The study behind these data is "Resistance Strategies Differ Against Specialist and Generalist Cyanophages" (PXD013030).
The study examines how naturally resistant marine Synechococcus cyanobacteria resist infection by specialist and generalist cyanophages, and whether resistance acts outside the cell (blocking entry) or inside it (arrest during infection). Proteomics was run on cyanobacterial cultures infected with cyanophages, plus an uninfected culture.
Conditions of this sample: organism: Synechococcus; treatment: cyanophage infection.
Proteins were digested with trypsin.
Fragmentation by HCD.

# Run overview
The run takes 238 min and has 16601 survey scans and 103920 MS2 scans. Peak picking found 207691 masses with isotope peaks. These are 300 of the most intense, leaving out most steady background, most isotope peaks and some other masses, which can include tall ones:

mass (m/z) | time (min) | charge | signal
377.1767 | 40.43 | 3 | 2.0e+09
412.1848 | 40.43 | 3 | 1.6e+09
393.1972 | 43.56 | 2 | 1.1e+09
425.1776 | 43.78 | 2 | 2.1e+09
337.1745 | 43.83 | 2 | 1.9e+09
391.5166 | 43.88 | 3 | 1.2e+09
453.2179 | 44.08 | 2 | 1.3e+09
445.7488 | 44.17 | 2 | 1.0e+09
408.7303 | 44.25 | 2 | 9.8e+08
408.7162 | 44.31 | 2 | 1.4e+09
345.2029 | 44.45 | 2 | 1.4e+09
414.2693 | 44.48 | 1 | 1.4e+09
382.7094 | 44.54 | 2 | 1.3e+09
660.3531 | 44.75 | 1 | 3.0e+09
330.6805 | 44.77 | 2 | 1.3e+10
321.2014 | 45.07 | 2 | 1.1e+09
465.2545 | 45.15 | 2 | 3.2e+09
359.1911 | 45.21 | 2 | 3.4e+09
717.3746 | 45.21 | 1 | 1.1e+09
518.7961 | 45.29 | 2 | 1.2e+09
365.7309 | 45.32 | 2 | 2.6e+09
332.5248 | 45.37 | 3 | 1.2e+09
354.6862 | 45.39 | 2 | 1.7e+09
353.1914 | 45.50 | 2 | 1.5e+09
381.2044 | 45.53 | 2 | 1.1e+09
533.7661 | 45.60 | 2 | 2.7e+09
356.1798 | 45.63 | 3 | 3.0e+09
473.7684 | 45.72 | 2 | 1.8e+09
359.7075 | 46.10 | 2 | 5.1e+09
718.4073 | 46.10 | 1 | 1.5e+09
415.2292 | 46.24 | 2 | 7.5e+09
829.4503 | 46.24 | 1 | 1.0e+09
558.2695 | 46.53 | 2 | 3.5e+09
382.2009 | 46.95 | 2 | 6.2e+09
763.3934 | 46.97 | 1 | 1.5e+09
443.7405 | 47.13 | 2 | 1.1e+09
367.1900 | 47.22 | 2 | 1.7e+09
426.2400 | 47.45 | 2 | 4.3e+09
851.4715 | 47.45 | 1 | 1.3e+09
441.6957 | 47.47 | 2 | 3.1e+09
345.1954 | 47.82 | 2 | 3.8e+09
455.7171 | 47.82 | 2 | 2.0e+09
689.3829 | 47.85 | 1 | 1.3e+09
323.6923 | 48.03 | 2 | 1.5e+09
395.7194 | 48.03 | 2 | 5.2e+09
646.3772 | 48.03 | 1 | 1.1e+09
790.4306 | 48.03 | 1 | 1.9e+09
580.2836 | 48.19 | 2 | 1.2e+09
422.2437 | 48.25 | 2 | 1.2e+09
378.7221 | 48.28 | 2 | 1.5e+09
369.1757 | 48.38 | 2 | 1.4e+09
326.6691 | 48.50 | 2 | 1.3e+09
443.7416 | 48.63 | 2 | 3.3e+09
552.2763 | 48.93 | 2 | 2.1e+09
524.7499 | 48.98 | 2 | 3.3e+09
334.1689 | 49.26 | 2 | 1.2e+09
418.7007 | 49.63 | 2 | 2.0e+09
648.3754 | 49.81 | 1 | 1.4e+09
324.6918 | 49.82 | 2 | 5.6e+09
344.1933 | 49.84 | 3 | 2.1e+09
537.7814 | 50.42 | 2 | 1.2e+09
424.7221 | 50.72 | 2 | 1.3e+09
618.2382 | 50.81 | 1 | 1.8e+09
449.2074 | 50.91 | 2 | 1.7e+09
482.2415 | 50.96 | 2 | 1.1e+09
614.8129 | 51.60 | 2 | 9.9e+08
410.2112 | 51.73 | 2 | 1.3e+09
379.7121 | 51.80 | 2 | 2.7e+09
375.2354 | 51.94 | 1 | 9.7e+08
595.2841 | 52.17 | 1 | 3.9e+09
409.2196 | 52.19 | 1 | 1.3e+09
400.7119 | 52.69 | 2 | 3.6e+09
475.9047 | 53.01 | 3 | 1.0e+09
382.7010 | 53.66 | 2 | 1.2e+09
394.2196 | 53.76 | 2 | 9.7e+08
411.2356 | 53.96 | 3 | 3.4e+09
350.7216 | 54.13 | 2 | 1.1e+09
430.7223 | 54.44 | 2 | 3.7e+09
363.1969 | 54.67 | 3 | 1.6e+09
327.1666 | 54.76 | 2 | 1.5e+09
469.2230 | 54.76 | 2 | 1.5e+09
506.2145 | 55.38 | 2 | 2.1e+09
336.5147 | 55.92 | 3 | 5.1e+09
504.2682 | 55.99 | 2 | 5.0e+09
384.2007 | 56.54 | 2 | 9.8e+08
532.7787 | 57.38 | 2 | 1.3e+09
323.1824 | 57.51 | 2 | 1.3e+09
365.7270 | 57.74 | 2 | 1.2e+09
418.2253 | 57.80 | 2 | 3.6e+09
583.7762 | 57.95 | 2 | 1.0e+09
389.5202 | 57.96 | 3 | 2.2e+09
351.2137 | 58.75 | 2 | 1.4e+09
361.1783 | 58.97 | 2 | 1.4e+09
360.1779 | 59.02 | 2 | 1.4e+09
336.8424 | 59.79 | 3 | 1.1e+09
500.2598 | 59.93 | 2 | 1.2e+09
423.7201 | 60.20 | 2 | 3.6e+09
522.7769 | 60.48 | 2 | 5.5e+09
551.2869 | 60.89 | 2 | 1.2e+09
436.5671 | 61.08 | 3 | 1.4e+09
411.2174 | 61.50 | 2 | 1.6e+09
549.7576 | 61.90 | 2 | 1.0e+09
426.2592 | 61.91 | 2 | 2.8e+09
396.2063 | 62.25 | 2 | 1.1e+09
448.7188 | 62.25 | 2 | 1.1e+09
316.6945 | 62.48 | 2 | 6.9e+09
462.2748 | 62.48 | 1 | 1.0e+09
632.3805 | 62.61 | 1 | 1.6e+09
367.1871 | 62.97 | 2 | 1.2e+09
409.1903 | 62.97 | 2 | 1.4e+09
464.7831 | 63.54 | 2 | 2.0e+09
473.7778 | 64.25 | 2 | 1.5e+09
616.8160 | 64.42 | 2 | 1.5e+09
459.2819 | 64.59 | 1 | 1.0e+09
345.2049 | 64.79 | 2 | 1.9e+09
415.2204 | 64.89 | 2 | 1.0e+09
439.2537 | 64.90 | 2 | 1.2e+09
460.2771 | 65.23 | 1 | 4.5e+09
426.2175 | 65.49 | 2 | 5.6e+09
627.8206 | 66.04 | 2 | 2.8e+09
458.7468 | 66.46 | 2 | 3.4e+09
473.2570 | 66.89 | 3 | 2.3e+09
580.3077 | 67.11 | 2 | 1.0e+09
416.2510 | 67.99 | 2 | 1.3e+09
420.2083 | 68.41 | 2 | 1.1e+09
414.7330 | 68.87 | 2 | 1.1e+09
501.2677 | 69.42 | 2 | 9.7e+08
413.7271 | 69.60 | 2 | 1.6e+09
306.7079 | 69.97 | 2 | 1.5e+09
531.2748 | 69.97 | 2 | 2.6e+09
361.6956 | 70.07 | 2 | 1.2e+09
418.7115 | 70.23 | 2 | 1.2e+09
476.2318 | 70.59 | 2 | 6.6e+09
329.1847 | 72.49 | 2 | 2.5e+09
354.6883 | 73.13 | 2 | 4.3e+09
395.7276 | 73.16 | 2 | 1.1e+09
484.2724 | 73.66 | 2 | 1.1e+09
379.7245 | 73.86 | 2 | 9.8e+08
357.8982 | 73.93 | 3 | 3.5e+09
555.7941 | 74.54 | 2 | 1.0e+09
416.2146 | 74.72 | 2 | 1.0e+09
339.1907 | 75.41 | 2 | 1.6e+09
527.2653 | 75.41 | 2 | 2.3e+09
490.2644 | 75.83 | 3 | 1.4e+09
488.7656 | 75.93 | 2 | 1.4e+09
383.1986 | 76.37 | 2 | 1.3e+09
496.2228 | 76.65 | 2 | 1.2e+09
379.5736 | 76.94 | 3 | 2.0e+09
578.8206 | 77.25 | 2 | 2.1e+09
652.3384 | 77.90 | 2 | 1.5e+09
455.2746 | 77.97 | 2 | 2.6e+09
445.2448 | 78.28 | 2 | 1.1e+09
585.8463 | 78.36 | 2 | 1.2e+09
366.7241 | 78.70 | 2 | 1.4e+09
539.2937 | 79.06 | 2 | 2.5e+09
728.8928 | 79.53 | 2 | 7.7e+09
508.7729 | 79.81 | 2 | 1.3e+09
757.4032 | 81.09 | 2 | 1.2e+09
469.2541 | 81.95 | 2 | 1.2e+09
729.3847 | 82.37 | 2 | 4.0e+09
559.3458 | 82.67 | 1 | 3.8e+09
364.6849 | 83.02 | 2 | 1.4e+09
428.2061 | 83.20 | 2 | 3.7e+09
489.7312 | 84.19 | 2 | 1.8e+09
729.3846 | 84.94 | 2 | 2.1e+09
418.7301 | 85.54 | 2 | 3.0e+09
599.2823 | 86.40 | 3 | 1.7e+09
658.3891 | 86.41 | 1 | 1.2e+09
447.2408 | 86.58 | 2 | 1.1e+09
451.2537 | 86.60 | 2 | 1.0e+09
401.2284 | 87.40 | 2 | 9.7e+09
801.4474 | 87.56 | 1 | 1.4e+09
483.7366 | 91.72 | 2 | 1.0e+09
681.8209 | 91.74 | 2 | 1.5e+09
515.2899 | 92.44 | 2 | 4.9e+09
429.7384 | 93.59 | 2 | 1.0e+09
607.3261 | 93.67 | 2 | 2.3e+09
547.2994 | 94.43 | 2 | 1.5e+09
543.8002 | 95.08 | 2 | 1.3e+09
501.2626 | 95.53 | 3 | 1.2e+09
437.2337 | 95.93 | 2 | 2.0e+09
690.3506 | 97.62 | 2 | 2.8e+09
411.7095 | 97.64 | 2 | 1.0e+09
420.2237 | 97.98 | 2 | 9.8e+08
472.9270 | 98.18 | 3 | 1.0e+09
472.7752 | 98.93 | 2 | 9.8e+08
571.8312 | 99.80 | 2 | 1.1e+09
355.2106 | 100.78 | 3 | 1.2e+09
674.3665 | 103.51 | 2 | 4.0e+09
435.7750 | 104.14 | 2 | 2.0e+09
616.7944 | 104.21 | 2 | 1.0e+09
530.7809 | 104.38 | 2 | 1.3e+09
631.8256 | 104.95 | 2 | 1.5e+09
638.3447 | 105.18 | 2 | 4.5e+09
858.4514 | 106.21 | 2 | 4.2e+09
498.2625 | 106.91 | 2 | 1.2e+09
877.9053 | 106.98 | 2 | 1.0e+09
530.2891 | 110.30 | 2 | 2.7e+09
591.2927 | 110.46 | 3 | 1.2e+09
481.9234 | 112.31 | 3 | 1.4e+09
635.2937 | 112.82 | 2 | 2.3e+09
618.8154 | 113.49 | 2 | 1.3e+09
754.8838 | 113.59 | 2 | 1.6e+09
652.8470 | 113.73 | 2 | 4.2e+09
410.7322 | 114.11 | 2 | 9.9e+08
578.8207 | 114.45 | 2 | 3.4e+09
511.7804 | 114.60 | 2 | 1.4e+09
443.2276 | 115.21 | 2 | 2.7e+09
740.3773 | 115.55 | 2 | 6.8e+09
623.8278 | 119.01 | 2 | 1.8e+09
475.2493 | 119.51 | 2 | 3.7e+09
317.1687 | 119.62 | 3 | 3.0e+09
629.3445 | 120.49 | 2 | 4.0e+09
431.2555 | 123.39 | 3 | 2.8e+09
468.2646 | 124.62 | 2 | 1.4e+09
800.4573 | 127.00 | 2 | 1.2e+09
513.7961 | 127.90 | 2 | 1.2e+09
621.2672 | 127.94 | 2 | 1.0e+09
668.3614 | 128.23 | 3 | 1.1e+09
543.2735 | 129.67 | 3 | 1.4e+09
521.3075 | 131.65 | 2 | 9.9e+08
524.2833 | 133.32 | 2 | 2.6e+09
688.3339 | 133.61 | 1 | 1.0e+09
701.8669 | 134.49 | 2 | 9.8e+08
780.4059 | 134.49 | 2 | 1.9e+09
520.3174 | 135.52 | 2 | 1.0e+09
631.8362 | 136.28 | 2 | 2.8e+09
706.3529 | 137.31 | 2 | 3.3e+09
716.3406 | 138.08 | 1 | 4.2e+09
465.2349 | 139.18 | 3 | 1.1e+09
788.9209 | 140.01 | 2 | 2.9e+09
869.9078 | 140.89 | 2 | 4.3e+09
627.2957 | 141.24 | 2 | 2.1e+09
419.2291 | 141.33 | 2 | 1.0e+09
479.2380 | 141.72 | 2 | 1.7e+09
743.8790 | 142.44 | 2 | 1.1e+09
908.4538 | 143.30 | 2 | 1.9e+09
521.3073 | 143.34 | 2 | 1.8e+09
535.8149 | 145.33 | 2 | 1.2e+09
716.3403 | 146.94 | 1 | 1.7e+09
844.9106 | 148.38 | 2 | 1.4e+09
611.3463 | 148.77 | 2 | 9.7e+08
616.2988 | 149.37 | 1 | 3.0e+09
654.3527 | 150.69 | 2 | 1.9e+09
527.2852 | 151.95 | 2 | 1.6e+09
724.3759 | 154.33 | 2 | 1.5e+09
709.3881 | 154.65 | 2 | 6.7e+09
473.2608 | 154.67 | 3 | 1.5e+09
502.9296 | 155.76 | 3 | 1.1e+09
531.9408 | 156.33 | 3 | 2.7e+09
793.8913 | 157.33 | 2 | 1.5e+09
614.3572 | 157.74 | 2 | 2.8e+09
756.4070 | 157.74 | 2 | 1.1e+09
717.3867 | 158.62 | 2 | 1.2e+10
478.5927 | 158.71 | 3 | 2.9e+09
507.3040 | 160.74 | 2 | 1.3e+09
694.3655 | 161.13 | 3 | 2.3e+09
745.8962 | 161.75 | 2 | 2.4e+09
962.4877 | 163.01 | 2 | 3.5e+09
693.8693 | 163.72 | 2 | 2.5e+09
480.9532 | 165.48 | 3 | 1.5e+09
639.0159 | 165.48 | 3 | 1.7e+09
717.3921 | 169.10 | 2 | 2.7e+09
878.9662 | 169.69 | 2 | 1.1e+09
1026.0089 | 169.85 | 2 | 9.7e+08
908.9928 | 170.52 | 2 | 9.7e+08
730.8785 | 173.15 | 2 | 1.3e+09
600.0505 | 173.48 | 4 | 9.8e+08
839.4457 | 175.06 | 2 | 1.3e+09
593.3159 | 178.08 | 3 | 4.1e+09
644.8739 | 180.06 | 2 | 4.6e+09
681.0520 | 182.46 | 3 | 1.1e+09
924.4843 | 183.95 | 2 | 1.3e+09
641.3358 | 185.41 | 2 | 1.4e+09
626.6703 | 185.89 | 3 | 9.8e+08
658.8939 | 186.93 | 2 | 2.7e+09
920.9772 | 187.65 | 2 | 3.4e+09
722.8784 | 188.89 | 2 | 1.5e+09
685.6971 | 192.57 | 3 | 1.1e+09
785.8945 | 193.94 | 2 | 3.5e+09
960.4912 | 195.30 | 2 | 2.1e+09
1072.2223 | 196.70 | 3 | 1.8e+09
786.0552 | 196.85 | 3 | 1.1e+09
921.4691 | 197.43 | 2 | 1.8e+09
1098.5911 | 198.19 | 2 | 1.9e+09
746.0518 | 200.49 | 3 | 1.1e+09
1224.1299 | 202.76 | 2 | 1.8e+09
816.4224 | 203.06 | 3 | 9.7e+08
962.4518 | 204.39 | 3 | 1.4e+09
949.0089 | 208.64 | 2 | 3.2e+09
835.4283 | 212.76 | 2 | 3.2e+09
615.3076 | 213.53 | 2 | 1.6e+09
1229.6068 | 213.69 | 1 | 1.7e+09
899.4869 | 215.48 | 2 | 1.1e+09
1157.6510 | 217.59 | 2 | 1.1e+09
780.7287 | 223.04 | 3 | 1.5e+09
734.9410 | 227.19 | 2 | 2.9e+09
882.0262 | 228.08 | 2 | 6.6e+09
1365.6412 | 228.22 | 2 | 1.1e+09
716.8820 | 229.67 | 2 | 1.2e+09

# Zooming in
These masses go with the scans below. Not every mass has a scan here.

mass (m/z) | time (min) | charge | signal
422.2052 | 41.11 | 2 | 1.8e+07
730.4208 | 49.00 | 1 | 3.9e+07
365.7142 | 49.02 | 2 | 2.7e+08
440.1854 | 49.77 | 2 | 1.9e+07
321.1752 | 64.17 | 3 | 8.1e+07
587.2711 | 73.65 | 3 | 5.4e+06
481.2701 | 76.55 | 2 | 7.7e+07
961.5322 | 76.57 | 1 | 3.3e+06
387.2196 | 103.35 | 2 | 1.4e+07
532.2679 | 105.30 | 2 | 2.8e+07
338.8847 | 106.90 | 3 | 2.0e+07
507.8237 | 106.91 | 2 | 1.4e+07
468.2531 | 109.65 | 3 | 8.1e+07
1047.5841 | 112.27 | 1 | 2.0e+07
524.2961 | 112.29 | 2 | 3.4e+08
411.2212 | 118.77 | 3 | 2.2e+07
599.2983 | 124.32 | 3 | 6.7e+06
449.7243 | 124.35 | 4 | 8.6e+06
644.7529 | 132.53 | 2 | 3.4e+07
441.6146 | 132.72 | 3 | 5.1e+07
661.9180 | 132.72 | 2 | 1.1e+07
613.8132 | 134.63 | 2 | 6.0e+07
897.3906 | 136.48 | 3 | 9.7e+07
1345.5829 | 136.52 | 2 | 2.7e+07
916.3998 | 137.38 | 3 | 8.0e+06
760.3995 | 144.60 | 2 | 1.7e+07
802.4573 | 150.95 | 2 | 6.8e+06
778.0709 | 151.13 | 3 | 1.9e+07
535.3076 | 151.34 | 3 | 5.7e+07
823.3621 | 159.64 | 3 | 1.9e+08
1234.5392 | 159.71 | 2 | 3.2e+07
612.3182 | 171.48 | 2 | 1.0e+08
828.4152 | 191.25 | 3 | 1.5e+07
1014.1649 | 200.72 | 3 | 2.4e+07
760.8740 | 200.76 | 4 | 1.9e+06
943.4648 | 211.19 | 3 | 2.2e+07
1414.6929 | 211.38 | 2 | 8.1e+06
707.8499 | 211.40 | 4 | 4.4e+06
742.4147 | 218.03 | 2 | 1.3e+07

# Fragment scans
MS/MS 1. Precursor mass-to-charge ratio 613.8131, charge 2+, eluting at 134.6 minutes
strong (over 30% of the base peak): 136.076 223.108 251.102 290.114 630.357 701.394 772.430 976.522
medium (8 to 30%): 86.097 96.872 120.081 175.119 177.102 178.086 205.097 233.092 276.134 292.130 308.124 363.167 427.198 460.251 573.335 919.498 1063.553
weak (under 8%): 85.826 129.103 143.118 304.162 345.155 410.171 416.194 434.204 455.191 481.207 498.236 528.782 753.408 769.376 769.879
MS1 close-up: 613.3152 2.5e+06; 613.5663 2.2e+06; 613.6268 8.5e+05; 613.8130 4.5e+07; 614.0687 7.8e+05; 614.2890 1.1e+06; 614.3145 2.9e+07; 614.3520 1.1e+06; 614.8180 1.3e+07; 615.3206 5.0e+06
Candidate sequences: {"YSGFAAGLGVER": "near certain"}
Assignments: L/I immonium (86.097) | F immonium (120.081) | Y immonium (136.076) | y1+ (175.119) | internal-GF-CO (177.102) | internal-GF (205.097) | a2+ (223.108) | b2-H2O+ (233.092) | b2+ (251.102) | internal-GFA (276.134) | b3-H2O+ (290.114) | internal-SGF (292.130) | y2+ (304.162) | b3+ (308.124) | internal-SGFA (363.167) | a4+ (427.198) | b4+ (455.191) | y4+ (460.251) | y5+ (573.335) | y6+ (630.357) | y7+ (701.394) | y8+ (772.430) | y9+ (919.498) | y10+ (976.522) | y11+ (1063.553)

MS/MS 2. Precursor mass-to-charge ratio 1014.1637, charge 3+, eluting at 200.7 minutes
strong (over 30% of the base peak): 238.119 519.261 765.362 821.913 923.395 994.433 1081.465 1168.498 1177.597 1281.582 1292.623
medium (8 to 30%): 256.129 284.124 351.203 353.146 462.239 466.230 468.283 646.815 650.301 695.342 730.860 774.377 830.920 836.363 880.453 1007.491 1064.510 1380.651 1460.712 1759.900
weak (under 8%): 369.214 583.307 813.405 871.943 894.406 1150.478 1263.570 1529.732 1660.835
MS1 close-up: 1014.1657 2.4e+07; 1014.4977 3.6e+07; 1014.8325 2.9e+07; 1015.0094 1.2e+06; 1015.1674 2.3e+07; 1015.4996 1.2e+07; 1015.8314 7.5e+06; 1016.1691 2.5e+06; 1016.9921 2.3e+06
Candidate sequences: {"SAVANAEHNLGLDPASLVISSASADMGPSMK": "near certain"}
Assignments: internal-PAS-H2O (238.119) | internal-PAS (256.129) | internal-DPA (284.124) | internal-PASL (369.214) | y4+ (462.239) | internal-PASLV (468.283) | y5+ (519.261) | b13++ (646.815) | y6+ (650.301) | b14++ (695.342) | b15++ (730.860) | b16++ (774.377) | b17-H2O++ (821.913) | b17++ (830.920) | y8+ (836.363) | b18-NH3++ (871.943) | b18++ (880.453) | b9+ (894.406) | y9+ (923.395) | y10+ (994.433) | b10+ (1007.491) | b11+ (1064.510) | y11+ (1081.465) | y12-H2O+ (1150.478) | y12+ (1168.498) | b12+ (1177.597) | y13-H2O+ (1263.570) | y13+ (1281.582) | b13+ (1292.623) | y14+ (1380.651) | b15+ (1460.712) | b16-H2O+ (1529.732) | b17+ (1660.835) | b18+ (1759.900)

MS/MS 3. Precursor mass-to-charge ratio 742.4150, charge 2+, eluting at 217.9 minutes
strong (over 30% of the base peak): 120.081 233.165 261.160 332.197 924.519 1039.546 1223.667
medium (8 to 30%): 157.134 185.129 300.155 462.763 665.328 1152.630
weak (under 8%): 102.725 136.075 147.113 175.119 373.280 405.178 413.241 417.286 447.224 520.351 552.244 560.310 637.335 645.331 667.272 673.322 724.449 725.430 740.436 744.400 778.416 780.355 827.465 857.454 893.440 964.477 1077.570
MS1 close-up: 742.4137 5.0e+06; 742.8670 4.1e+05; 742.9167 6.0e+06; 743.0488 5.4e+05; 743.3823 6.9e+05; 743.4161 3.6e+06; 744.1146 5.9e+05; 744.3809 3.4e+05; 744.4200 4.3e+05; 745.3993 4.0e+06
Candidate sequences: {"FIALDPSGYFLIK": "near certain"}
Assignments: F immonium (120.081) | Y immonium (136.075) | y1+ (147.113) | internal-IA-CO (157.134) | internal-IA (185.129) | a2+ (233.165) | b2+ (261.160) | internal-ALD (300.155) | b3+ (332.197) | y3+ (373.280) | internal-PSGY (405.178) | internal-IALD (413.241) | y8++ (462.763) | y4+ (520.351) | internal-PSGYF (552.244) | b5+ (560.310) | internal-PSGYFL (665.328) | y6+ (740.436) | b7+ (744.400) | y7+ (827.465) | y8+ (924.519) | b9+ (964.477) | y9+ (1039.546) | y10+ (1152.630) | y11+ (1223.667)

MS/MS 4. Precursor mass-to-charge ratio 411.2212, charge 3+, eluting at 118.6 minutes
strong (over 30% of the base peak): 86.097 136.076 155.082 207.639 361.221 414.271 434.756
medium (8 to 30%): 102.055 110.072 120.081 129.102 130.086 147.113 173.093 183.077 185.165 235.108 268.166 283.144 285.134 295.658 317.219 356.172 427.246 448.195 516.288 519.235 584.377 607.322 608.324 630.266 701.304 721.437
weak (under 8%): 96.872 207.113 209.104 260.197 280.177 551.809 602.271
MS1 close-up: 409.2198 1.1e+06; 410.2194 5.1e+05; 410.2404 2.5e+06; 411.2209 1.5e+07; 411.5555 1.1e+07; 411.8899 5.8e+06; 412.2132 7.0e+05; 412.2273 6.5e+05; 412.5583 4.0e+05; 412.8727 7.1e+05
Candidate sequences: {"EAYFHAVPGIK": "near certain"}
Assignments: L/I immonium (86.097) | a1+ (102.055) | H immonium (110.072) | F immonium (120.081) | y1-H2O+ (129.102) | y1-NH3+ (130.086) | Y immonium (136.076) | y1+ (147.113) | internal-PG (155.082) | a2+ (173.093) | b2-H2O+ (183.077) | internal-AY-CO (207.113) | y4++ (207.639) | internal-HA (209.104) | internal-AY (235.108) | y2+ (260.197) | internal-AVP (268.166) | internal-FH (285.134) | y3+ (317.219) | internal-FHA (356.172) | y7++ (361.221) | y4+ (414.271) | y8++ (434.756) | internal-YFH (448.195) | y9++ (516.288) | internal-AYFH (519.235) | y10++ (551.809) | y6+ (584.377) | b5-H2O+ (630.266) | b6-H2O+ (701.304) | y7+ (721.437)

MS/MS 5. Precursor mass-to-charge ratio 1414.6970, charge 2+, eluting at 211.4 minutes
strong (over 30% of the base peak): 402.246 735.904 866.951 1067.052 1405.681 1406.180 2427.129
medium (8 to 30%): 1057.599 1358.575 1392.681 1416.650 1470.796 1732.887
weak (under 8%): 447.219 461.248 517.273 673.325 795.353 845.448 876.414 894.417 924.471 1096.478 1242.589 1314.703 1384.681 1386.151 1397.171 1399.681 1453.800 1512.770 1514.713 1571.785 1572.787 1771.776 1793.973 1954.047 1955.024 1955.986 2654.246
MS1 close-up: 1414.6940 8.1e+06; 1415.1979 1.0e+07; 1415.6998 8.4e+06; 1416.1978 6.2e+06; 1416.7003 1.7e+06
Candidate sequences: {"ASTSSFDVVSDFDRQELVNTLDQVR": "near certain"}
Assignments: y3+ (402.246) | y4+ (517.273) | y12++ (735.904) | b8+ (795.353) | y7+ (845.448) | y14++ (866.951) | b9-H2O+ (876.414) | b9+ (894.417) | y15++ (924.471) | y9+ (1057.599) | y18++ (1067.052) | b11+ (1096.478) | y11+ (1314.703) | b13+ (1358.575) | parent-H2O++ (1405.681) | parent-NH3++ (1406.180) | y12+ (1470.796) | y14+ (1732.887) | b16+ (1771.776) | b22+ (2427.129) | b24+ (2654.246)

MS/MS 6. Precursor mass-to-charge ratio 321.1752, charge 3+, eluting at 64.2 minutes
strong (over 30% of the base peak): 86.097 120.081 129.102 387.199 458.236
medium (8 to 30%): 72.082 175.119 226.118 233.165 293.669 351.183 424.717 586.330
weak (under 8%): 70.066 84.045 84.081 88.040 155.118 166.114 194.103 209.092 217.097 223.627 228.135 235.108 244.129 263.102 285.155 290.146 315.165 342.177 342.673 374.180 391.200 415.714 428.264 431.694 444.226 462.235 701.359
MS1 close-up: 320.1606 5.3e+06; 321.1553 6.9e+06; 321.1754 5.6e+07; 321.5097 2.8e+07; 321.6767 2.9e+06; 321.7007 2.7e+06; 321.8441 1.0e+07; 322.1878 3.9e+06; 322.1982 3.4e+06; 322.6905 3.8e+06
Candidate sequences: {"LFDKAPDR": "near certain"}
Assignments: P immonium (70.066) | K-NH3 immonium (84.081) | L/I immonium (86.097) | D immonium (88.040) | F immonium (120.081) | y1+ (175.119) | y3++ (194.103) | a2+ (233.165) | internal-FD-CO (235.108) | b4-NH3++ (244.129) | internal-FD (263.102) | y5-NH3++ (285.155) | y2+ (290.146) | y5++ (293.669) | internal-DKA (315.165) | y6-H2O++ (342.177) | y6-NH3++ (342.673) | y6++ (351.183) | y3+ (387.199) | internal-FDK (391.200) | y7-H2O++ (415.714) | y7++ (424.717) | y4+ (458.236) | internal-FDKA (462.235) | y5+ (586.330) | y6+ (701.359)

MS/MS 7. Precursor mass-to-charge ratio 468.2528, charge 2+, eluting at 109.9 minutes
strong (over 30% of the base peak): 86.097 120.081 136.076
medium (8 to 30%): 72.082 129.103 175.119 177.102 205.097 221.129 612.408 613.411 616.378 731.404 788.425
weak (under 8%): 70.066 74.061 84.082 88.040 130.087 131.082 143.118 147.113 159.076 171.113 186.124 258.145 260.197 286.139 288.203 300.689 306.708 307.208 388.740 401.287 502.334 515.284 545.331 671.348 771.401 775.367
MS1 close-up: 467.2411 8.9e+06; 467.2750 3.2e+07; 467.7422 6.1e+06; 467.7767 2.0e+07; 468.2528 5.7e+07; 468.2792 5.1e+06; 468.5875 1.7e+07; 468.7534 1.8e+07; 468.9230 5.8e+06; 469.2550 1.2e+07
Candidate sequences: {"FGDNTLLR": "near certain"}
Assignments: T immonium (74.061) | L/I immonium (86.097) | D immonium (88.040) | F immonium (120.081) | y1+ (175.119) | a2+ (177.102) | b2+ (205.097) | y2+ (288.203) | y3+ (401.287) | y4+ (502.334) | y5+ (616.378) | y6+ (731.404) | y7-NH3+ (771.401) | y7+ (788.425)

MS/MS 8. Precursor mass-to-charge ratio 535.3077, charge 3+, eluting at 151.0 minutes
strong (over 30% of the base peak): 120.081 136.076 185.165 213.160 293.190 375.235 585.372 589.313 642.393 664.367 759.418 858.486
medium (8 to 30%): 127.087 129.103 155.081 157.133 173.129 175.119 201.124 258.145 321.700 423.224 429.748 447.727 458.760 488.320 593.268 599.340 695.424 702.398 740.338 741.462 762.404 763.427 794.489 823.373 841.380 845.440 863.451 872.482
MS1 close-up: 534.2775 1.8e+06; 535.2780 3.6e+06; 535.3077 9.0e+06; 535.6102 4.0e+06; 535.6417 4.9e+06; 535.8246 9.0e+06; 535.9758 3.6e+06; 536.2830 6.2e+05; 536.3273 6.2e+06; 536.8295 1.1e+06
Candidate sequences: {"KLDEIYTVGPITVR": "near certain"}
Assignments: internal-GP-CO (127.087) | Y immonium (136.076) | internal-GP (155.081) | internal-TV-CO (173.129) | y1+ (175.119) | internal-TV (201.124) | internal-TVG (258.145) | y5++ (293.190) | y6++ (321.700) | y3+ (375.235) | b7-H2O++ (423.224) | y4+ (488.320) | y5+ (585.372) | b5+ (599.340) | y6+ (642.393) | y7+ (741.462) | b6+ (762.404) | b7-H2O+ (845.440) | b7+ (863.451)
Probably co-isolated: YRGSEFTVEFLQK/3 at m/z 535.28, with b5+ (593.268) | y5+ (664.367) | b6+ (740.338) | b7+ (841.380)

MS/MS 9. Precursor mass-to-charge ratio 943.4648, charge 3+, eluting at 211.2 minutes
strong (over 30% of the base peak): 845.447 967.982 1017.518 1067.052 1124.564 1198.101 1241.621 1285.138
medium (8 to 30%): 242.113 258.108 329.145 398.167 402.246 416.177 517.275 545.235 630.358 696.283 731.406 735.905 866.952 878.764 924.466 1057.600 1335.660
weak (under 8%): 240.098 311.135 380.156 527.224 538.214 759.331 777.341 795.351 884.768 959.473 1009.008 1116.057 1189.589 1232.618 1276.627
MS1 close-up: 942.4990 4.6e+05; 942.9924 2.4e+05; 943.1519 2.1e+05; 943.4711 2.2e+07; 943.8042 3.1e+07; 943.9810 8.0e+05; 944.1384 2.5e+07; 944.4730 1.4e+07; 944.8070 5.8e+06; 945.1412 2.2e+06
Same neutral mass as scan 5, at another charge and at about the same time. The peaks in common include scan 5's y3+, y4+, y7+, y9+, y12++, y14++, y15++ and y18++.
Candidate sequences: {"ASTSSFDVVSDFDRQELVNTLDQVR": "near certain"}
Assignments: internal-QE-H2O (240.098) | b3-H2O+ (242.113) | internal-QE (258.108) | b4-H2O+ (329.145) | y3+ (402.246) | b5-H2O+ (416.177) | y4+ (517.275) | y5+ (630.358) | b7+ (696.283) | y6+ (731.406) | y12++ (735.905) | b8-H2O+ (777.341) | b8+ (795.351) | y7+ (845.447) | y14++ (866.952) | y15++ (924.466) | y16-NH3++ (959.473) | y16++ (967.982) | y17-NH3++ (1009.008) | y17++ (1017.518) | y9+ (1057.600) | y18++ (1067.052) | y19-NH3++ (1116.057) | y19++ (1124.564) | y20-NH3++ (1189.589) | y20++ (1198.101) | y21-H2O++ (1232.618) | y21++ (1241.621) | y22-NH3++ (1276.627) | y22++ (1285.138) | y23++ (1335.660)

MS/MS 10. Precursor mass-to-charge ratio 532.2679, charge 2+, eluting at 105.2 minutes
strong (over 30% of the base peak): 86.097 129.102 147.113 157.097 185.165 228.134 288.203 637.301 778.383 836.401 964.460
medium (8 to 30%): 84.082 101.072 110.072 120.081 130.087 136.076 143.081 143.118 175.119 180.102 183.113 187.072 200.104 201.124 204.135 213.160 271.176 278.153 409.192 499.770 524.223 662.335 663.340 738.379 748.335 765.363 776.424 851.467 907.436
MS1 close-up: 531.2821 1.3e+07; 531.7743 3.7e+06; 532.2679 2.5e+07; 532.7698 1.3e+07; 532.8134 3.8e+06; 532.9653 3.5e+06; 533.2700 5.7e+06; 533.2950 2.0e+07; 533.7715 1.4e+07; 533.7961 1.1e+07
Candidate sequences: {"VGAAQIDMMK": "near certain"}
Assignments: K-NH3 immonium (84.082) | L/I immonium (86.097) | Q immonium (101.072) | a2+ (129.102) | y1-NH3+ (130.087) | internal-AA (143.081) | y1+ (147.113) | b2+ (157.097) | internal-AQ (200.104) | b3+ (228.134) | y2+ (278.153) | y3+ (409.192) | y4+ (524.223) | y5+ (637.301) | y6-NH3+ (748.335) | y6+ (765.363) | y7+ (836.401) | y8+ (907.436) | y9+ (964.460)

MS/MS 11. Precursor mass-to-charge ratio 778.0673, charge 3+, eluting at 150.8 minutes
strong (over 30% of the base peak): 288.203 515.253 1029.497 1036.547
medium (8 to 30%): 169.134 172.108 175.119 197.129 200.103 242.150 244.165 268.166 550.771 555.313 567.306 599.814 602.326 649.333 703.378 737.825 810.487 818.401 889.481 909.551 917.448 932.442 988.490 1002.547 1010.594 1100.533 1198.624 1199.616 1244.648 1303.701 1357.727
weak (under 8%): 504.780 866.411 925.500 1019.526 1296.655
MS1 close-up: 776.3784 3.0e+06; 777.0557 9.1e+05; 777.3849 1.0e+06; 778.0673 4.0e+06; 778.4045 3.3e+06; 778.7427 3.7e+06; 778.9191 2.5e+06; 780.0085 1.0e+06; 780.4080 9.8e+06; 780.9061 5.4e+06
Candidate sequences: {"IQLK[+57.0215]EGYFPVAPNDTAQDIR": "toss-up", "IQLKE[+57.0215]GYFPVAPNDTAQDIR": "long shot"}
Assignments for the first candidate: internal-PV-CO (169.134) | internal-AQ-CO (172.108) | y1+ (175.119) | internal-PV (197.129) | internal-AQ (200.103) | b2+ (242.150) | internal-PVA (268.166) | y2+ (288.203) | y9++ (515.253) | y10++ (550.771) | b9++ (567.306) | y5+ (602.326) | y6+ (703.378) | y7+ (818.401) | b7+ (889.481) | y8+ (932.442) | b8-NH3+ (1019.526) | y9+ (1029.497) | b8+ (1036.547) | y10+ (1100.533) | y12+ (1296.655) | b11+ (1303.701)

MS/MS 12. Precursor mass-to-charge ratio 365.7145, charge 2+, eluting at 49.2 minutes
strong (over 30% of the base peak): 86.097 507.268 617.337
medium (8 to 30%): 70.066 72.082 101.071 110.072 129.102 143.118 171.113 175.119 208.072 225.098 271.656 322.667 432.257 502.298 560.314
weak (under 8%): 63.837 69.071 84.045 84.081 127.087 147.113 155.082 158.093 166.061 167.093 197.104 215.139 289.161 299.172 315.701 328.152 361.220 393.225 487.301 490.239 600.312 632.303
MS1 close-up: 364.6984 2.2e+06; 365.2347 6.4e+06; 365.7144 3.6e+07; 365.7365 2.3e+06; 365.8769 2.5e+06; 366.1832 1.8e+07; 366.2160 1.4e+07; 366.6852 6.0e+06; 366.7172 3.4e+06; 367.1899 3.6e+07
Candidate sequences: {"IGQASVR": "near certain"}
Assignments: V immonium (72.082) | Q-NH3 immonium (84.045) | L/I immonium (86.097) | Q immonium (101.071) | a2+ (143.118) | y1-NH3+ (158.093) | b2+ (171.113) | y1+ (175.119) | y5-H2O++ (271.656) | b3+ (299.172) | y3+ (361.220) | y4+ (432.257) | y5+ (560.314) | y6-NH3+ (600.312) | y6+ (617.337)

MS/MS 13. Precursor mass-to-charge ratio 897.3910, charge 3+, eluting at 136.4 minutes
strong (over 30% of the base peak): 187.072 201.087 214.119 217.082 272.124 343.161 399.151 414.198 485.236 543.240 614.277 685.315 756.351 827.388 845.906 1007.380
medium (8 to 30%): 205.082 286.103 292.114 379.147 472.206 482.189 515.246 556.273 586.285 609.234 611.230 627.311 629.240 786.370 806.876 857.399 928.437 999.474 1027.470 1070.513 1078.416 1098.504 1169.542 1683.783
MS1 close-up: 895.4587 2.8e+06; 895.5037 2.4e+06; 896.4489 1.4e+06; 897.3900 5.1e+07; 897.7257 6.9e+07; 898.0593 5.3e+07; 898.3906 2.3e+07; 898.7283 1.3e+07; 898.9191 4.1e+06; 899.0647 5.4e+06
Candidate sequences: {"AAAEAEAAAAAEAAKAEDAPDGETESSEG": "near certain"}
Assignments: y2-H2O+ (187.072) | internal-AE (201.087) | y2+ (205.082) | b3+ (214.119) | internal-ES (217.082) | internal-AAE (272.124) | y3+ (292.114) | b4+ (343.161) | y4+ (379.147) | internal-DAPD (399.151) | b5+ (414.198) | a6+ (515.246) | b6+ (543.240) | a7+ (586.285) | y6+ (609.234) | b7+ (614.277) | internal-PDGETE (629.240) | b8+ (685.315) | b9+ (756.351) | b18++ (806.876) | b10+ (827.388) | a12+ (999.474) | y10+ (1007.380) | b12+ (1027.470) | a13+ (1070.513) | y11+ (1078.416) | b13+ (1098.504) | b14+ (1169.542) | b19+ (1683.783)

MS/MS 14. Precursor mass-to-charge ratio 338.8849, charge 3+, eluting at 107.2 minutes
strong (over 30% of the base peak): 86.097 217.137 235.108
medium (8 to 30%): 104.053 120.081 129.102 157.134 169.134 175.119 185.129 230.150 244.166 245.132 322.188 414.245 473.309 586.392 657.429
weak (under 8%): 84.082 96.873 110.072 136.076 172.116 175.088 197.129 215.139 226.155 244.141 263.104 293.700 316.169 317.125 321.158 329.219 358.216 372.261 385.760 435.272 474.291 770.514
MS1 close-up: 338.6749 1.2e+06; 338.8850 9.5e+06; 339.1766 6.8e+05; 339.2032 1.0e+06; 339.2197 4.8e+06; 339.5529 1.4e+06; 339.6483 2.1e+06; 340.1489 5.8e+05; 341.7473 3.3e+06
Candidate sequences: {"LMLALTKPK": "near certain"}
Assignments: K-NH3 immonium (84.082) | L/I immonium (86.097) | M immonium (104.053) | y1-H2O+ (129.102) | internal-LA-CO (157.134) | internal-LA (185.129) | internal-LT-H2O (197.129) | internal-LT (215.139) | a2+ (217.137) | y2-H2O+ (226.155) | internal-TK (230.150) | y2+ (244.166) | b2+ (245.132) | y5++ (293.700) | internal-MLA (316.169) | y6++ (329.219) | b3+ (358.216) | y3+ (372.261) | y7++ (385.760) | y4+ (473.309) | y5+ (586.392) | y6+ (657.429) | y7+ (770.514)

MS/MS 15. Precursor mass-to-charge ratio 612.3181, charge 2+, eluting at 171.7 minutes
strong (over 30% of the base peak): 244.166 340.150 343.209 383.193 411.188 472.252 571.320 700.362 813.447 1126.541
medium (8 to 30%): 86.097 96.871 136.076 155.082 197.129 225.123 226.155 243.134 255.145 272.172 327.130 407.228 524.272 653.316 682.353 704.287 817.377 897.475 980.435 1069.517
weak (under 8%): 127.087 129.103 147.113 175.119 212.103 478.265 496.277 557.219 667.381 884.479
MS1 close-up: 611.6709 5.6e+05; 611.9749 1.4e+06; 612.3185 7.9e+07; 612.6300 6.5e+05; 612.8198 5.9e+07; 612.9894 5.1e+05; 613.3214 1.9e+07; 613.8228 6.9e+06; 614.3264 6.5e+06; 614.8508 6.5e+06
Candidate sequences: {"SVREVVEDYK": "long shot", "SVREVEVDYK": "long shot"}
Assignments for the first candidate: y1-H2O+ (129.103) | Y immonium (136.076) | y1+ (147.113) | b3+ (343.209) | b4+ (472.252) | b5+ (571.320) | y5+ (653.316)

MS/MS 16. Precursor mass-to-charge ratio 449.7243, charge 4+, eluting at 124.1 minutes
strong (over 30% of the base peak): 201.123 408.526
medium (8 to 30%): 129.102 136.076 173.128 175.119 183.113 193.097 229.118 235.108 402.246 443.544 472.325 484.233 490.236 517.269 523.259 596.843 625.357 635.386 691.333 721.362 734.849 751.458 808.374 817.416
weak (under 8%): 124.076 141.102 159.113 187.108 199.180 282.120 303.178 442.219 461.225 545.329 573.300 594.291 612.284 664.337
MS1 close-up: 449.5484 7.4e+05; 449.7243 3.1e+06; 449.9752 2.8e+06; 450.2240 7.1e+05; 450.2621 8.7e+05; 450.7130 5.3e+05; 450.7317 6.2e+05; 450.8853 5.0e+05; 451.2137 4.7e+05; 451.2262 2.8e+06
Candidate sequences: {"DLVSGHLEHSGFDVQR": "near certain"}
Assignments: internal-VS-CO (159.113) | y1+ (175.119) | internal-VS (187.108) | a2+ (201.123) | b2+ (229.118) | internal-SGH (282.120) | y2+ (303.178) | y3+ (402.246) | y11+++ (442.219) | y12+++ (461.225) | y13+++ (490.236) | y4+ (517.269) | y14+++ (523.259) | y10++ (594.291) | y5+ (664.337) | y12++ (691.333) | y6+ (721.362) | y13++ (734.849)

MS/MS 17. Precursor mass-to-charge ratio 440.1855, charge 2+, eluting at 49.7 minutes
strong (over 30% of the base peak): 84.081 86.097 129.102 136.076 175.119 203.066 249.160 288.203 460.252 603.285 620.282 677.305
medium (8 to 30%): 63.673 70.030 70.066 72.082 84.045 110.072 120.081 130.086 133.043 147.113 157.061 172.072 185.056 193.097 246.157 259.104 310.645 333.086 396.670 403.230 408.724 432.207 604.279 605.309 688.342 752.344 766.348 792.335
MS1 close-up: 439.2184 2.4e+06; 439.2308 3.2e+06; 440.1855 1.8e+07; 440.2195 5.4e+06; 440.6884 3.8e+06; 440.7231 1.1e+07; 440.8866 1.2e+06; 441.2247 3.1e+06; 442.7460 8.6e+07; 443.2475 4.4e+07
Candidate sequences: {"SN[+0.9840]GC[+57.0215]GDLR": "near certain"}
Assignments: L/I immonium (86.097) | C(cam) immonium (133.043) | y1+ (175.119) | b2-H2O+ (185.056) | b2+ (203.066) | y2+ (288.203) | y5++ (310.645) | internal-N[+0.9840]GC[+57.0215] (333.086) | y7++ (396.670) | y3+ (403.230) | y4+ (460.252) | y5+ (620.282) | y6+ (677.305) | y7+ (792.335)

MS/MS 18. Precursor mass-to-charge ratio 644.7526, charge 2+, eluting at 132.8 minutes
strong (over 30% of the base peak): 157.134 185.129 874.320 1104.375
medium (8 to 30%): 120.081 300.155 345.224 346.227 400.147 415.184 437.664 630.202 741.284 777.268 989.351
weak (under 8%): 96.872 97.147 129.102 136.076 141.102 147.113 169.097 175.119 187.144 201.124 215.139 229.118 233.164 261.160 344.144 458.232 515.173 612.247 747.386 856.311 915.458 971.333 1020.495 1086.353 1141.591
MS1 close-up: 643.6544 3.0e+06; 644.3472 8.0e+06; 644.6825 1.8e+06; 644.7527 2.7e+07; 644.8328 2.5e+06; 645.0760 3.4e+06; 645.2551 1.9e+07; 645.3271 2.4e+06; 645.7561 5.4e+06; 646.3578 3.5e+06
Candidate sequences: {"ALDDPFDDHED": "near certain"}
Assignments: F immonium (120.081) | a2+ (157.134) | b2+ (185.129) | internal-LD-CO (201.124) | internal-LD (229.118) | b3+ (300.155) | internal-LDD (344.144) | y3+ (400.147) | b4+ (415.184) | y7++ (437.664) | y4+ (515.173) | y5+ (630.202) | internal-PFDDHE (741.284) | y6+ (777.268) | y7-H2O+ (856.311) | y7+ (874.320) | y8-H2O+ (971.333) | y8+ (989.351) | y9+ (1104.375)

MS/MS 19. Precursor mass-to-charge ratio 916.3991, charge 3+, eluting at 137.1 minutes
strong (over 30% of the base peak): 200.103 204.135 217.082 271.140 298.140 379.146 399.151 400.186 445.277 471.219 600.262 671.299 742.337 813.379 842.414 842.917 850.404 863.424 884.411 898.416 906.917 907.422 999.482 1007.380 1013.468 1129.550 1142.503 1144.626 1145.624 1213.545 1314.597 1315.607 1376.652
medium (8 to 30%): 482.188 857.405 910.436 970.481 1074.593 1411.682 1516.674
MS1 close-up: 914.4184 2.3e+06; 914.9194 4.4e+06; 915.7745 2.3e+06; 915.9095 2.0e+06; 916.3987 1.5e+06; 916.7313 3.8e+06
Candidate sequences: {"[+57.0215]-AAAEAEAAAAAEAAKAEDAPDGETESSEG": "toss-up"}
Assignments: b2+ (200.103) | b3+ (271.140) | y4+ (379.146) | internal-DAPD (399.151) | b4+ (400.186) | b5+ (471.219) | b6+ (600.262) | b7+ (671.299) | b8+ (742.337) | b9+ (813.379) | b10+ (884.411) | y10+ (1007.380)

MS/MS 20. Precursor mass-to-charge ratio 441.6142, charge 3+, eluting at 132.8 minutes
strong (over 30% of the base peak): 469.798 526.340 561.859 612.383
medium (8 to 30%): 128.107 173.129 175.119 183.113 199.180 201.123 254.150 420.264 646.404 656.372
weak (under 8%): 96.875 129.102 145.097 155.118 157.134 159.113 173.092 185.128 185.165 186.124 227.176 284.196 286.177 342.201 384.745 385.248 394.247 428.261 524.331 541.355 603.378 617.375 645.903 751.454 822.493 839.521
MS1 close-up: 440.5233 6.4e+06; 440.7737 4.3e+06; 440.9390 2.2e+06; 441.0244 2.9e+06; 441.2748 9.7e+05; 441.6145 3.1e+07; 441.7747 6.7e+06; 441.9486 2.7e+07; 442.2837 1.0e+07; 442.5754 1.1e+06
Candidate sequences: {"VTALVANLPIRR": "near certain"}
Assignments: internal-TA-CO (145.097) | internal-AL-CO (157.134) | internal-TA (173.092) | a2+ (173.129) | y1+ (175.119) | b2-H2O+ (183.113) | internal-AL (185.128) | b2+ (201.123) | b3-H2O+ (254.150) | internal-ALV (284.196) | internal-TAL (286.177) | y6++ (384.745) | b4+ (385.248) | y7++ (420.264) | y8++ (469.798) | y4-NH3+ (524.331) | y9++ (526.340) | y4+ (541.355) | y10++ (561.859) | y11-H2O++ (603.378) | y11++ (612.383) | y6-NH3+ (751.454) | y7-NH3+ (822.493) | y7+ (839.521)

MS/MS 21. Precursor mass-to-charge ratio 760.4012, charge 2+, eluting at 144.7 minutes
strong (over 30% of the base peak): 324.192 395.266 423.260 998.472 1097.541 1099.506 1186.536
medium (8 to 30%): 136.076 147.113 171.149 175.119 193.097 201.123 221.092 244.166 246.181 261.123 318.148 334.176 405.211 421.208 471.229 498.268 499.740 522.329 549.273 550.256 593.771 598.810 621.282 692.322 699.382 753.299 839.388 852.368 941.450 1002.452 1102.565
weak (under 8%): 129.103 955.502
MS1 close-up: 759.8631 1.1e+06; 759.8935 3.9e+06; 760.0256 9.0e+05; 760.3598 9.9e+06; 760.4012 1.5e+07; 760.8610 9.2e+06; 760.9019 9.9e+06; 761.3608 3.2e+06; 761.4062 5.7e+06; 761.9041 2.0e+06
Candidate sequences: {"[-17.0265]-QLVVVGPC[+57.0215]SVHDVK": "near certain"}
Assignments: y1-H2O+ (129.103) | y1+ (147.113) | y2+ (246.181) | b3+ (324.192) | a4+ (395.266) | b4+ (423.260) | y8++ (471.229) | y4+ (498.268) | y9++ (499.740) | b5+ (522.329) | y10++ (549.273) | y11++ (598.810) | y8+ (941.450) | y9+ (998.472) | y10+ (1097.541)
Probably co-isolated: GYISPYFATDTER/2 at m/z 760.36, with y1+ (175.119) | b2+ (221.092) | b3+ (334.176) | y3+ (405.211) | b4+ (421.208) | y5+ (621.282) | y6+ (692.322) | y7+ (839.388) | y8+ (1002.452) | y9+ (1099.506) | y10+ (1186.536)

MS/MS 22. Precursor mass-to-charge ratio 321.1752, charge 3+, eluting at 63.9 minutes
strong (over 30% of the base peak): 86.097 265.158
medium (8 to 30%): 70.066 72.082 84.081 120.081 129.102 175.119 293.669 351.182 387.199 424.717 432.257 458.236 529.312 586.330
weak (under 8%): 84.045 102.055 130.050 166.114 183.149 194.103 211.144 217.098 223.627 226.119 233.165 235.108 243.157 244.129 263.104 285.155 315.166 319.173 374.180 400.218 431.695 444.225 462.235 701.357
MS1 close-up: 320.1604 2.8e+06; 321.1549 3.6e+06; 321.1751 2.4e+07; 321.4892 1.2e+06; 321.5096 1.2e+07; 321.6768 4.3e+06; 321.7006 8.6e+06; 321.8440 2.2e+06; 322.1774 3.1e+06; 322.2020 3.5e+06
Same precursor as scan 6 and at about the same time. The peaks in common include scan 6's y3+, y3++, y4+, y5+, y5++, y6+, y6++ and y7++.
Candidate sequences: {"LFDKAPDR": "near certain"}
Assignments: P immonium (70.066) | K-NH3 immonium (84.081) | L/I immonium (86.097) | F immonium (120.081) | y1+ (175.119) | y3++ (194.103) | a2+ (233.165) | internal-FD-CO (235.108) | b4-NH3++ (244.129) | internal-FD (263.104) | y5-NH3++ (285.155) | y5++ (293.669) | internal-DKA (315.166) | y6++ (351.182) | y3+ (387.199) | y7++ (424.717) | y4+ (458.236) | internal-FDKA (462.235) | y5+ (586.330) | y6+ (701.357)

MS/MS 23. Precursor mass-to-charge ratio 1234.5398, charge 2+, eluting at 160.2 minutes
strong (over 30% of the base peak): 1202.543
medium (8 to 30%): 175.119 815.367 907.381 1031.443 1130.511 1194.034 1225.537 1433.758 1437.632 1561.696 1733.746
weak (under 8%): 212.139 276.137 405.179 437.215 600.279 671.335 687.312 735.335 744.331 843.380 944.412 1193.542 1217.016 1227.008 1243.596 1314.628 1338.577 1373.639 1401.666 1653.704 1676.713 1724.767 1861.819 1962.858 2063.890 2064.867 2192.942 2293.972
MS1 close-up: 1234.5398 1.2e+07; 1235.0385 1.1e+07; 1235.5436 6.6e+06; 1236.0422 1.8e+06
Candidate sequences: {"KM[+15.9949]ETTQGDC[+57.0215]SALVSEAGSYFDR": "near certain"}
Assignments: y1+ (175.119) | b2-CH4SO+ (212.139) | b2+ (276.137) | b3+ (405.179) | y3+ (437.215) | y4+ (600.279) | b6-CH4SO+ (671.335) | y5+ (687.312) | b6+ (735.335) | y6+ (744.331) | y7+ (815.367) | b8-CH4SO+ (843.380) | b8+ (907.381) | y8+ (944.412) | y9+ (1031.443) | y10+ (1130.511) | parent-CH4SO++ (1202.543) | parent-H2O++ (1225.537) | y11+ (1243.596) | y12+ (1314.628) | b12+ (1338.577) | b13-CH4SO+ (1373.639) | y13+ (1401.666) | b13+ (1437.632) | y14+ (1561.696) | b15+ (1653.704) | y15+ (1676.713) | b16+ (1724.767) | y16+ (1733.746) | y17+ (1861.819) | y18+ (1962.858) | y19+ (2063.890) | y20+ (2192.942) | b21+ (2293.972)

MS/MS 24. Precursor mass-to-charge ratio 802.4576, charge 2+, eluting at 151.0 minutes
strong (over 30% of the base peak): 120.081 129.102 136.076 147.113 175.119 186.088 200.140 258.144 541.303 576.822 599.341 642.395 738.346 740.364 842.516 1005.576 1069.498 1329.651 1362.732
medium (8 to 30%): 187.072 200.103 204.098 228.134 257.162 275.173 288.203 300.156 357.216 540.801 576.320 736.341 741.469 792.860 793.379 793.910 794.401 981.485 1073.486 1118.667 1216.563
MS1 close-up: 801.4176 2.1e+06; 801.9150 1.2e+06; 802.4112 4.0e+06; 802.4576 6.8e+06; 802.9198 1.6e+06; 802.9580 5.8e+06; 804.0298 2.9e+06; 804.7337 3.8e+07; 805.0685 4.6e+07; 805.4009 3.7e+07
Same neutral mass as scan 8, in a different charge state and at about the same time. Shared peaks include scan 8's b5+, y1+, y6+ and y7+.
Candidate sequences: {"KLDEIYTVGPITVR": "near certain"}
Assignments: Y immonium (136.076) | y1+ (175.119) | y2-NH3+ (257.162) | internal-TVG (258.144) | b3+ (357.216) | b5+ (599.341) | y6+ (642.395) | y7+ (741.469) | y8+ (842.516) | y9+ (1005.576) | y10+ (1118.667) | y12+ (1362.732)

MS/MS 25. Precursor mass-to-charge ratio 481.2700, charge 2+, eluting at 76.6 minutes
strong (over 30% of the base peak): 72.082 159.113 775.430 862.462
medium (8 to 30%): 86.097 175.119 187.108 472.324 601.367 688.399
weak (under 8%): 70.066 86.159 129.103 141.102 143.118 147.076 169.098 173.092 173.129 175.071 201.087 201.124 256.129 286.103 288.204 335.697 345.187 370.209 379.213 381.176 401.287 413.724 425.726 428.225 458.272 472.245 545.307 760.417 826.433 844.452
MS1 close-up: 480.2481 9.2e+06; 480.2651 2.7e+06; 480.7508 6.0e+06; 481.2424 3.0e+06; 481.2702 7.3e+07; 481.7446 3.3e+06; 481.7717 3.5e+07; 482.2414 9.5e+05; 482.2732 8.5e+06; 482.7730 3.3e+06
Candidate sequences: {"VSSSEALIR": "near certain"}
Assignments: V immonium (72.082) | L/I immonium (86.097) | internal-SS-CO (147.076) | a2+ (159.113) | b2-H2O+ (169.098) | internal-EA-CO (173.092) | internal-SS (175.071) | y1+ (175.119) | b2+ (187.108) | internal-EA (201.087) | b3-H2O+ (256.129) | y2+ (288.204) | y6-H2O++ (335.697) | y7-H2O++ (379.213) | y3+ (401.287) | y4+ (472.324) | y5+ (601.367) | y6+ (688.399) | y7+ (775.430) | y8-H2O+ (844.452) | y8+ (862.462)

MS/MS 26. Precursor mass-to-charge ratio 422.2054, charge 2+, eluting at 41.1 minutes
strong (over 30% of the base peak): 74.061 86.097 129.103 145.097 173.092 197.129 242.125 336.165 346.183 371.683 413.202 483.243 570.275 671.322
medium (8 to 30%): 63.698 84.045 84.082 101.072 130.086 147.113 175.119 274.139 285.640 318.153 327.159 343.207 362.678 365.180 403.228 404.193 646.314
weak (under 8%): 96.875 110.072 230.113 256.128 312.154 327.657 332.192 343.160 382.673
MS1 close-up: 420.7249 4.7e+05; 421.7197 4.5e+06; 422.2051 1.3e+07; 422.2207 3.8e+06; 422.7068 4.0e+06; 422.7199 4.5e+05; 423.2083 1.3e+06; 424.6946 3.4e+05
Candidate sequences: {"TATSHGNR": "near certain"}
Assignments: a1+ (74.061) | H immonium (110.072) | a2+ (145.097) | b2+ (173.092) | y1+ (175.119) | y4++ (242.125) | b3-H2O+ (256.128) | b3+ (274.139) | y5++ (285.640) | y6-H2O++ (327.159) | y6++ (336.165) | b4-H2O+ (343.160) | y3+ (346.183) | y7-H2O++ (362.678) | y7++ (371.683) | parent-H2O++ (413.202) | y4+ (483.243) | y5+ (570.275) | y6+ (671.322)

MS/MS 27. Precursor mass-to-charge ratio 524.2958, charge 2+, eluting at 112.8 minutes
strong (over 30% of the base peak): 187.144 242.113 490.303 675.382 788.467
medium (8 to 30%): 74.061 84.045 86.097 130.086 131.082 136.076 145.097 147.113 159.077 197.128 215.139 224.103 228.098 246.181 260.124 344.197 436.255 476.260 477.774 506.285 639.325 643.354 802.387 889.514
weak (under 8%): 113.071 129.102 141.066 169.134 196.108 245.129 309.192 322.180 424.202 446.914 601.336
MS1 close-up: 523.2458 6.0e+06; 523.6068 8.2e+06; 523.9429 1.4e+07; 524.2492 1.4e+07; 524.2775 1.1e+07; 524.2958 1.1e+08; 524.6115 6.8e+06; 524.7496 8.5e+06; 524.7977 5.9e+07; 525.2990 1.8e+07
Candidate sequences: {"GTTLGQPFVK": "near certain"}
Assignments: T immonium (74.061) | Q-NH3 immonium (84.045) | L/I immonium (86.097) | y1-H2O+ (129.102) | y1-NH3+ (130.086) | a2+ (131.082) | b2-H2O+ (141.066) | y1+ (147.113) | b2+ (159.077) | internal-TL-CO (187.144) | internal-TL-H2O (197.128) | internal-TL (215.139) | b3-H2O+ (242.113) | internal-PF (245.129) | y2+ (246.181) | b3+ (260.124) | internal-PFV (344.197) | y8-H2O++ (436.255) | y4+ (490.303) | y5-NH3+ (601.336) | y6+ (675.382) | y7+ (788.467) | y8+ (889.514)

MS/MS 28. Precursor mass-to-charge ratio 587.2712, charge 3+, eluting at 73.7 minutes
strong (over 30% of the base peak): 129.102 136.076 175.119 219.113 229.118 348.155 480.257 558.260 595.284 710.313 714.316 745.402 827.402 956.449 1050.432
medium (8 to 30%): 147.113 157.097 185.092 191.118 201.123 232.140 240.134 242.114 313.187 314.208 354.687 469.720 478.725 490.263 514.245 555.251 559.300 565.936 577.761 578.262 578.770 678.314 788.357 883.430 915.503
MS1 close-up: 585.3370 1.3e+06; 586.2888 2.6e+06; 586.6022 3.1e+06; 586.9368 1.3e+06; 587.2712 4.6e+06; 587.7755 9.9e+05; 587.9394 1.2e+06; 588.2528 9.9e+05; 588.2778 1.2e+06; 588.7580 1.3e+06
Candidate sequences: {"SPGVYFKDEM[+15.9949]DKN[+0.9840]GR": "likely"}
Assignments: Y immonium (136.076) | a2+ (157.097) | y1+ (175.119) | b2+ (185.092) | y2+ (232.140) | b3+ (242.114) | y9++ (555.251) | y14+++ (558.260) | parent-CH4SO+++ (565.936) | y11-CH4SO++ (678.314) | y11++ (710.313) | y13++ (788.357)

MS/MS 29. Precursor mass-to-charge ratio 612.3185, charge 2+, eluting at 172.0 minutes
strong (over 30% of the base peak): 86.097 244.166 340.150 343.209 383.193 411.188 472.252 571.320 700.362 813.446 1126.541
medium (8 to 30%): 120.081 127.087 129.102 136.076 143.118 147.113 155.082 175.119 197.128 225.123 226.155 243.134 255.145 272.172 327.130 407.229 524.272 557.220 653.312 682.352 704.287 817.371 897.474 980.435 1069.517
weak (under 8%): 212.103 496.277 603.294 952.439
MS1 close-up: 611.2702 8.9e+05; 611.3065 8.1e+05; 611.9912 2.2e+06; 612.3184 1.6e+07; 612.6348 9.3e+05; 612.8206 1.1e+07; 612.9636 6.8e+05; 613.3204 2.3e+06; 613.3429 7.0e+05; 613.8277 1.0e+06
Candidate sequences: {"SVREVVEDYK": "long shot", "SVREVEVDYK": "long shot"}
Assignments for the first candidate: y1-H2O+ (129.102) | Y immonium (136.076) | y1+ (147.113) | b3+ (343.209) | b4+ (472.252) | b5+ (571.320) | y5+ (653.312)

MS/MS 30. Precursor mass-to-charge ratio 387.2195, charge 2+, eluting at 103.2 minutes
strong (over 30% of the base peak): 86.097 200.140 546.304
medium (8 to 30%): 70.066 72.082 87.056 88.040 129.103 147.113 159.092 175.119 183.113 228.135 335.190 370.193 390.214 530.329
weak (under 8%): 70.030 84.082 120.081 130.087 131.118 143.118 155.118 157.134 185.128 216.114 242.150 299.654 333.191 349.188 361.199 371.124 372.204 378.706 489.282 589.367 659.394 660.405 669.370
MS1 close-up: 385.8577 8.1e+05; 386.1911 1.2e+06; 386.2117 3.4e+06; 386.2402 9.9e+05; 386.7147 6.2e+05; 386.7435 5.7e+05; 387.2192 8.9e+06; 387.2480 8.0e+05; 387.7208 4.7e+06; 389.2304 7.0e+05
Candidate sequences: {"NLGVGWK": "near certain"}
Assignments: V immonium (72.082) | K-NH3 immonium (84.082) | L/I immonium (86.097) | a1+ (87.056) | y1-H2O+ (129.103) | y1-NH3+ (130.087) | y1+ (147.113) | W immonium (159.092) | a2+ (200.140) | b2+ (228.135) | y2+ (333.191) | y3-H2O+ (372.204) | parent-NH3++ (378.706) | y3+ (390.214) | y4+ (489.282) | y5+ (546.304) | y6+ (659.394)

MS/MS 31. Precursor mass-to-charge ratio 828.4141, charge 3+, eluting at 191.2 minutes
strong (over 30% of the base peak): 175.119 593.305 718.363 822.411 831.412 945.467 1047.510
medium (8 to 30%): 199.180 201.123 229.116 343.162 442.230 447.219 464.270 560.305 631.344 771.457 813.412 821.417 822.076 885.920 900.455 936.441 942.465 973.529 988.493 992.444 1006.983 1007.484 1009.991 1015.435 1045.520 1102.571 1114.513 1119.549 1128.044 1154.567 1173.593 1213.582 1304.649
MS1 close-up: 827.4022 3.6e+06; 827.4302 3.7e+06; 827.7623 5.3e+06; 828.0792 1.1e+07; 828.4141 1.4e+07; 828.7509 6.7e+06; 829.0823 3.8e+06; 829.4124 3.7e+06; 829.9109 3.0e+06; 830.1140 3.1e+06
Candidate sequences: {"ARLEELGYDLTREDLDEAFAR via the M+1 peak": "near certain"}
Assignments: y1+ (175.119) | internal-DL-CO (201.123) | internal-DL (229.116) | y5+ (593.305) | y12++ (718.363) | y7+ (821.417) | parent-H2O+++ (822.076) | parent-NH3+++ (822.411) | b14++ (831.412) | y15++ (885.920) | y8+ (936.441) | y16++ (942.465) | b16++ (945.467) | y17++ (1006.983) | y17++ M+1 (1007.484) | b17++ (1009.991) | b18++ (1045.520) | b9+ (1047.510) | y19-NH3++ (1119.549) | y19++ (1128.044) | b20++ (1154.567)

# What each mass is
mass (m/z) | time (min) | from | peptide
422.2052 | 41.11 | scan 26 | TATSHGNR
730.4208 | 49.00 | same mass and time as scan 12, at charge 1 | IGQASVR
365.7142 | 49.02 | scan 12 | IGQASVR
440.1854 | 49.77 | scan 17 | SN[+0.9840]GC[+57.0215]GDLR
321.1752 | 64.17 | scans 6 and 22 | LFDKAPDR
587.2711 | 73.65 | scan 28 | SPGVYFKDEM[+15.9949]DKN[+0.9840]GR (uncertain)
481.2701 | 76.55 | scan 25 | VSSSEALIR
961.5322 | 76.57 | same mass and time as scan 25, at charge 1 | VSSSEALIR
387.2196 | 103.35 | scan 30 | NLGVGWK
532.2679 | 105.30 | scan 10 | VGAAQIDMMK
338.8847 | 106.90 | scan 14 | LMLALTKPK
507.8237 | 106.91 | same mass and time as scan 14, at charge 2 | LMLALTKPK
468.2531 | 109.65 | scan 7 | FGDNTLLR
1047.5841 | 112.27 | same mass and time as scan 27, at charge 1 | GTTLGQPFVK
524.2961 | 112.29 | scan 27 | GTTLGQPFVK
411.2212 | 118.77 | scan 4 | EAYFHAVPGIK
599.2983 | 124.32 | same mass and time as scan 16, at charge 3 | DLVSGHLEHSGFDVQR
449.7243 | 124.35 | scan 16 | DLVSGHLEHSGFDVQR
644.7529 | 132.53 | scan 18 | ALDDPFDDHED
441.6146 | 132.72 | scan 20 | VTALVANLPIRR
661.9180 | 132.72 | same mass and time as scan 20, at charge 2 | VTALVANLPIRR
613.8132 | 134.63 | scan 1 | YSGFAAGLGVER
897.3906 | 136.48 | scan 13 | AAAEAEAAAAAEAAKAEDAPDGETESSEG
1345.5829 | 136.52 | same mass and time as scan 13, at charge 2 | AAAEAEAAAAAEAAKAEDAPDGETESSEG
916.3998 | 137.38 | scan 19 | [+57.0215]-AAAEAEAAAAAEAAKAEDAPDGETESSEG (only a guess)
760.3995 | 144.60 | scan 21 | [-17.0265]-QLVVVGPC[+57.0215]SVHDVK
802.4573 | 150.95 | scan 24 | KLDEIYTVGPITVR
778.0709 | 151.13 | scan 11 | IQLK[+57.0215]EGYFPVAPNDTAQDIR (only a guess)
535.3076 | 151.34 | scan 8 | KLDEIYTVGPITVR
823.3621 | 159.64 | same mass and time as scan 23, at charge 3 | KM[+15.9949]ETTQGDC[+57.0215]SALVSEAGSYFDR
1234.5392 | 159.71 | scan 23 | KM[+15.9949]ETTQGDC[+57.0215]SALVSEAGSYFDR
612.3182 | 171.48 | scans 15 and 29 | SVREVVEDYK (only a guess)
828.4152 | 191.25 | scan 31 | ARLEELGYDLTREDLDEAFAR via the M+1 peak
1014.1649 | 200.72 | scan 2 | SAVANAEHNLGLDPASLVISSASADMGPSMK
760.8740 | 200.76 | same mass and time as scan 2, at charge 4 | SAVANAEHNLGLDPASLVISSASADMGPSMK
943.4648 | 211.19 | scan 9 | ASTSSFDVVSDFDRQELVNTLDQVR
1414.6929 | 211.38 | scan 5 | ASTSSFDVVSDFDRQELVNTLDQVR
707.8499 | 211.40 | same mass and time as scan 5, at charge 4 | ASTSSFDVVSDFDRQELVNTLDQVR
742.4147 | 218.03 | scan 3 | FIALDPSGYFLIK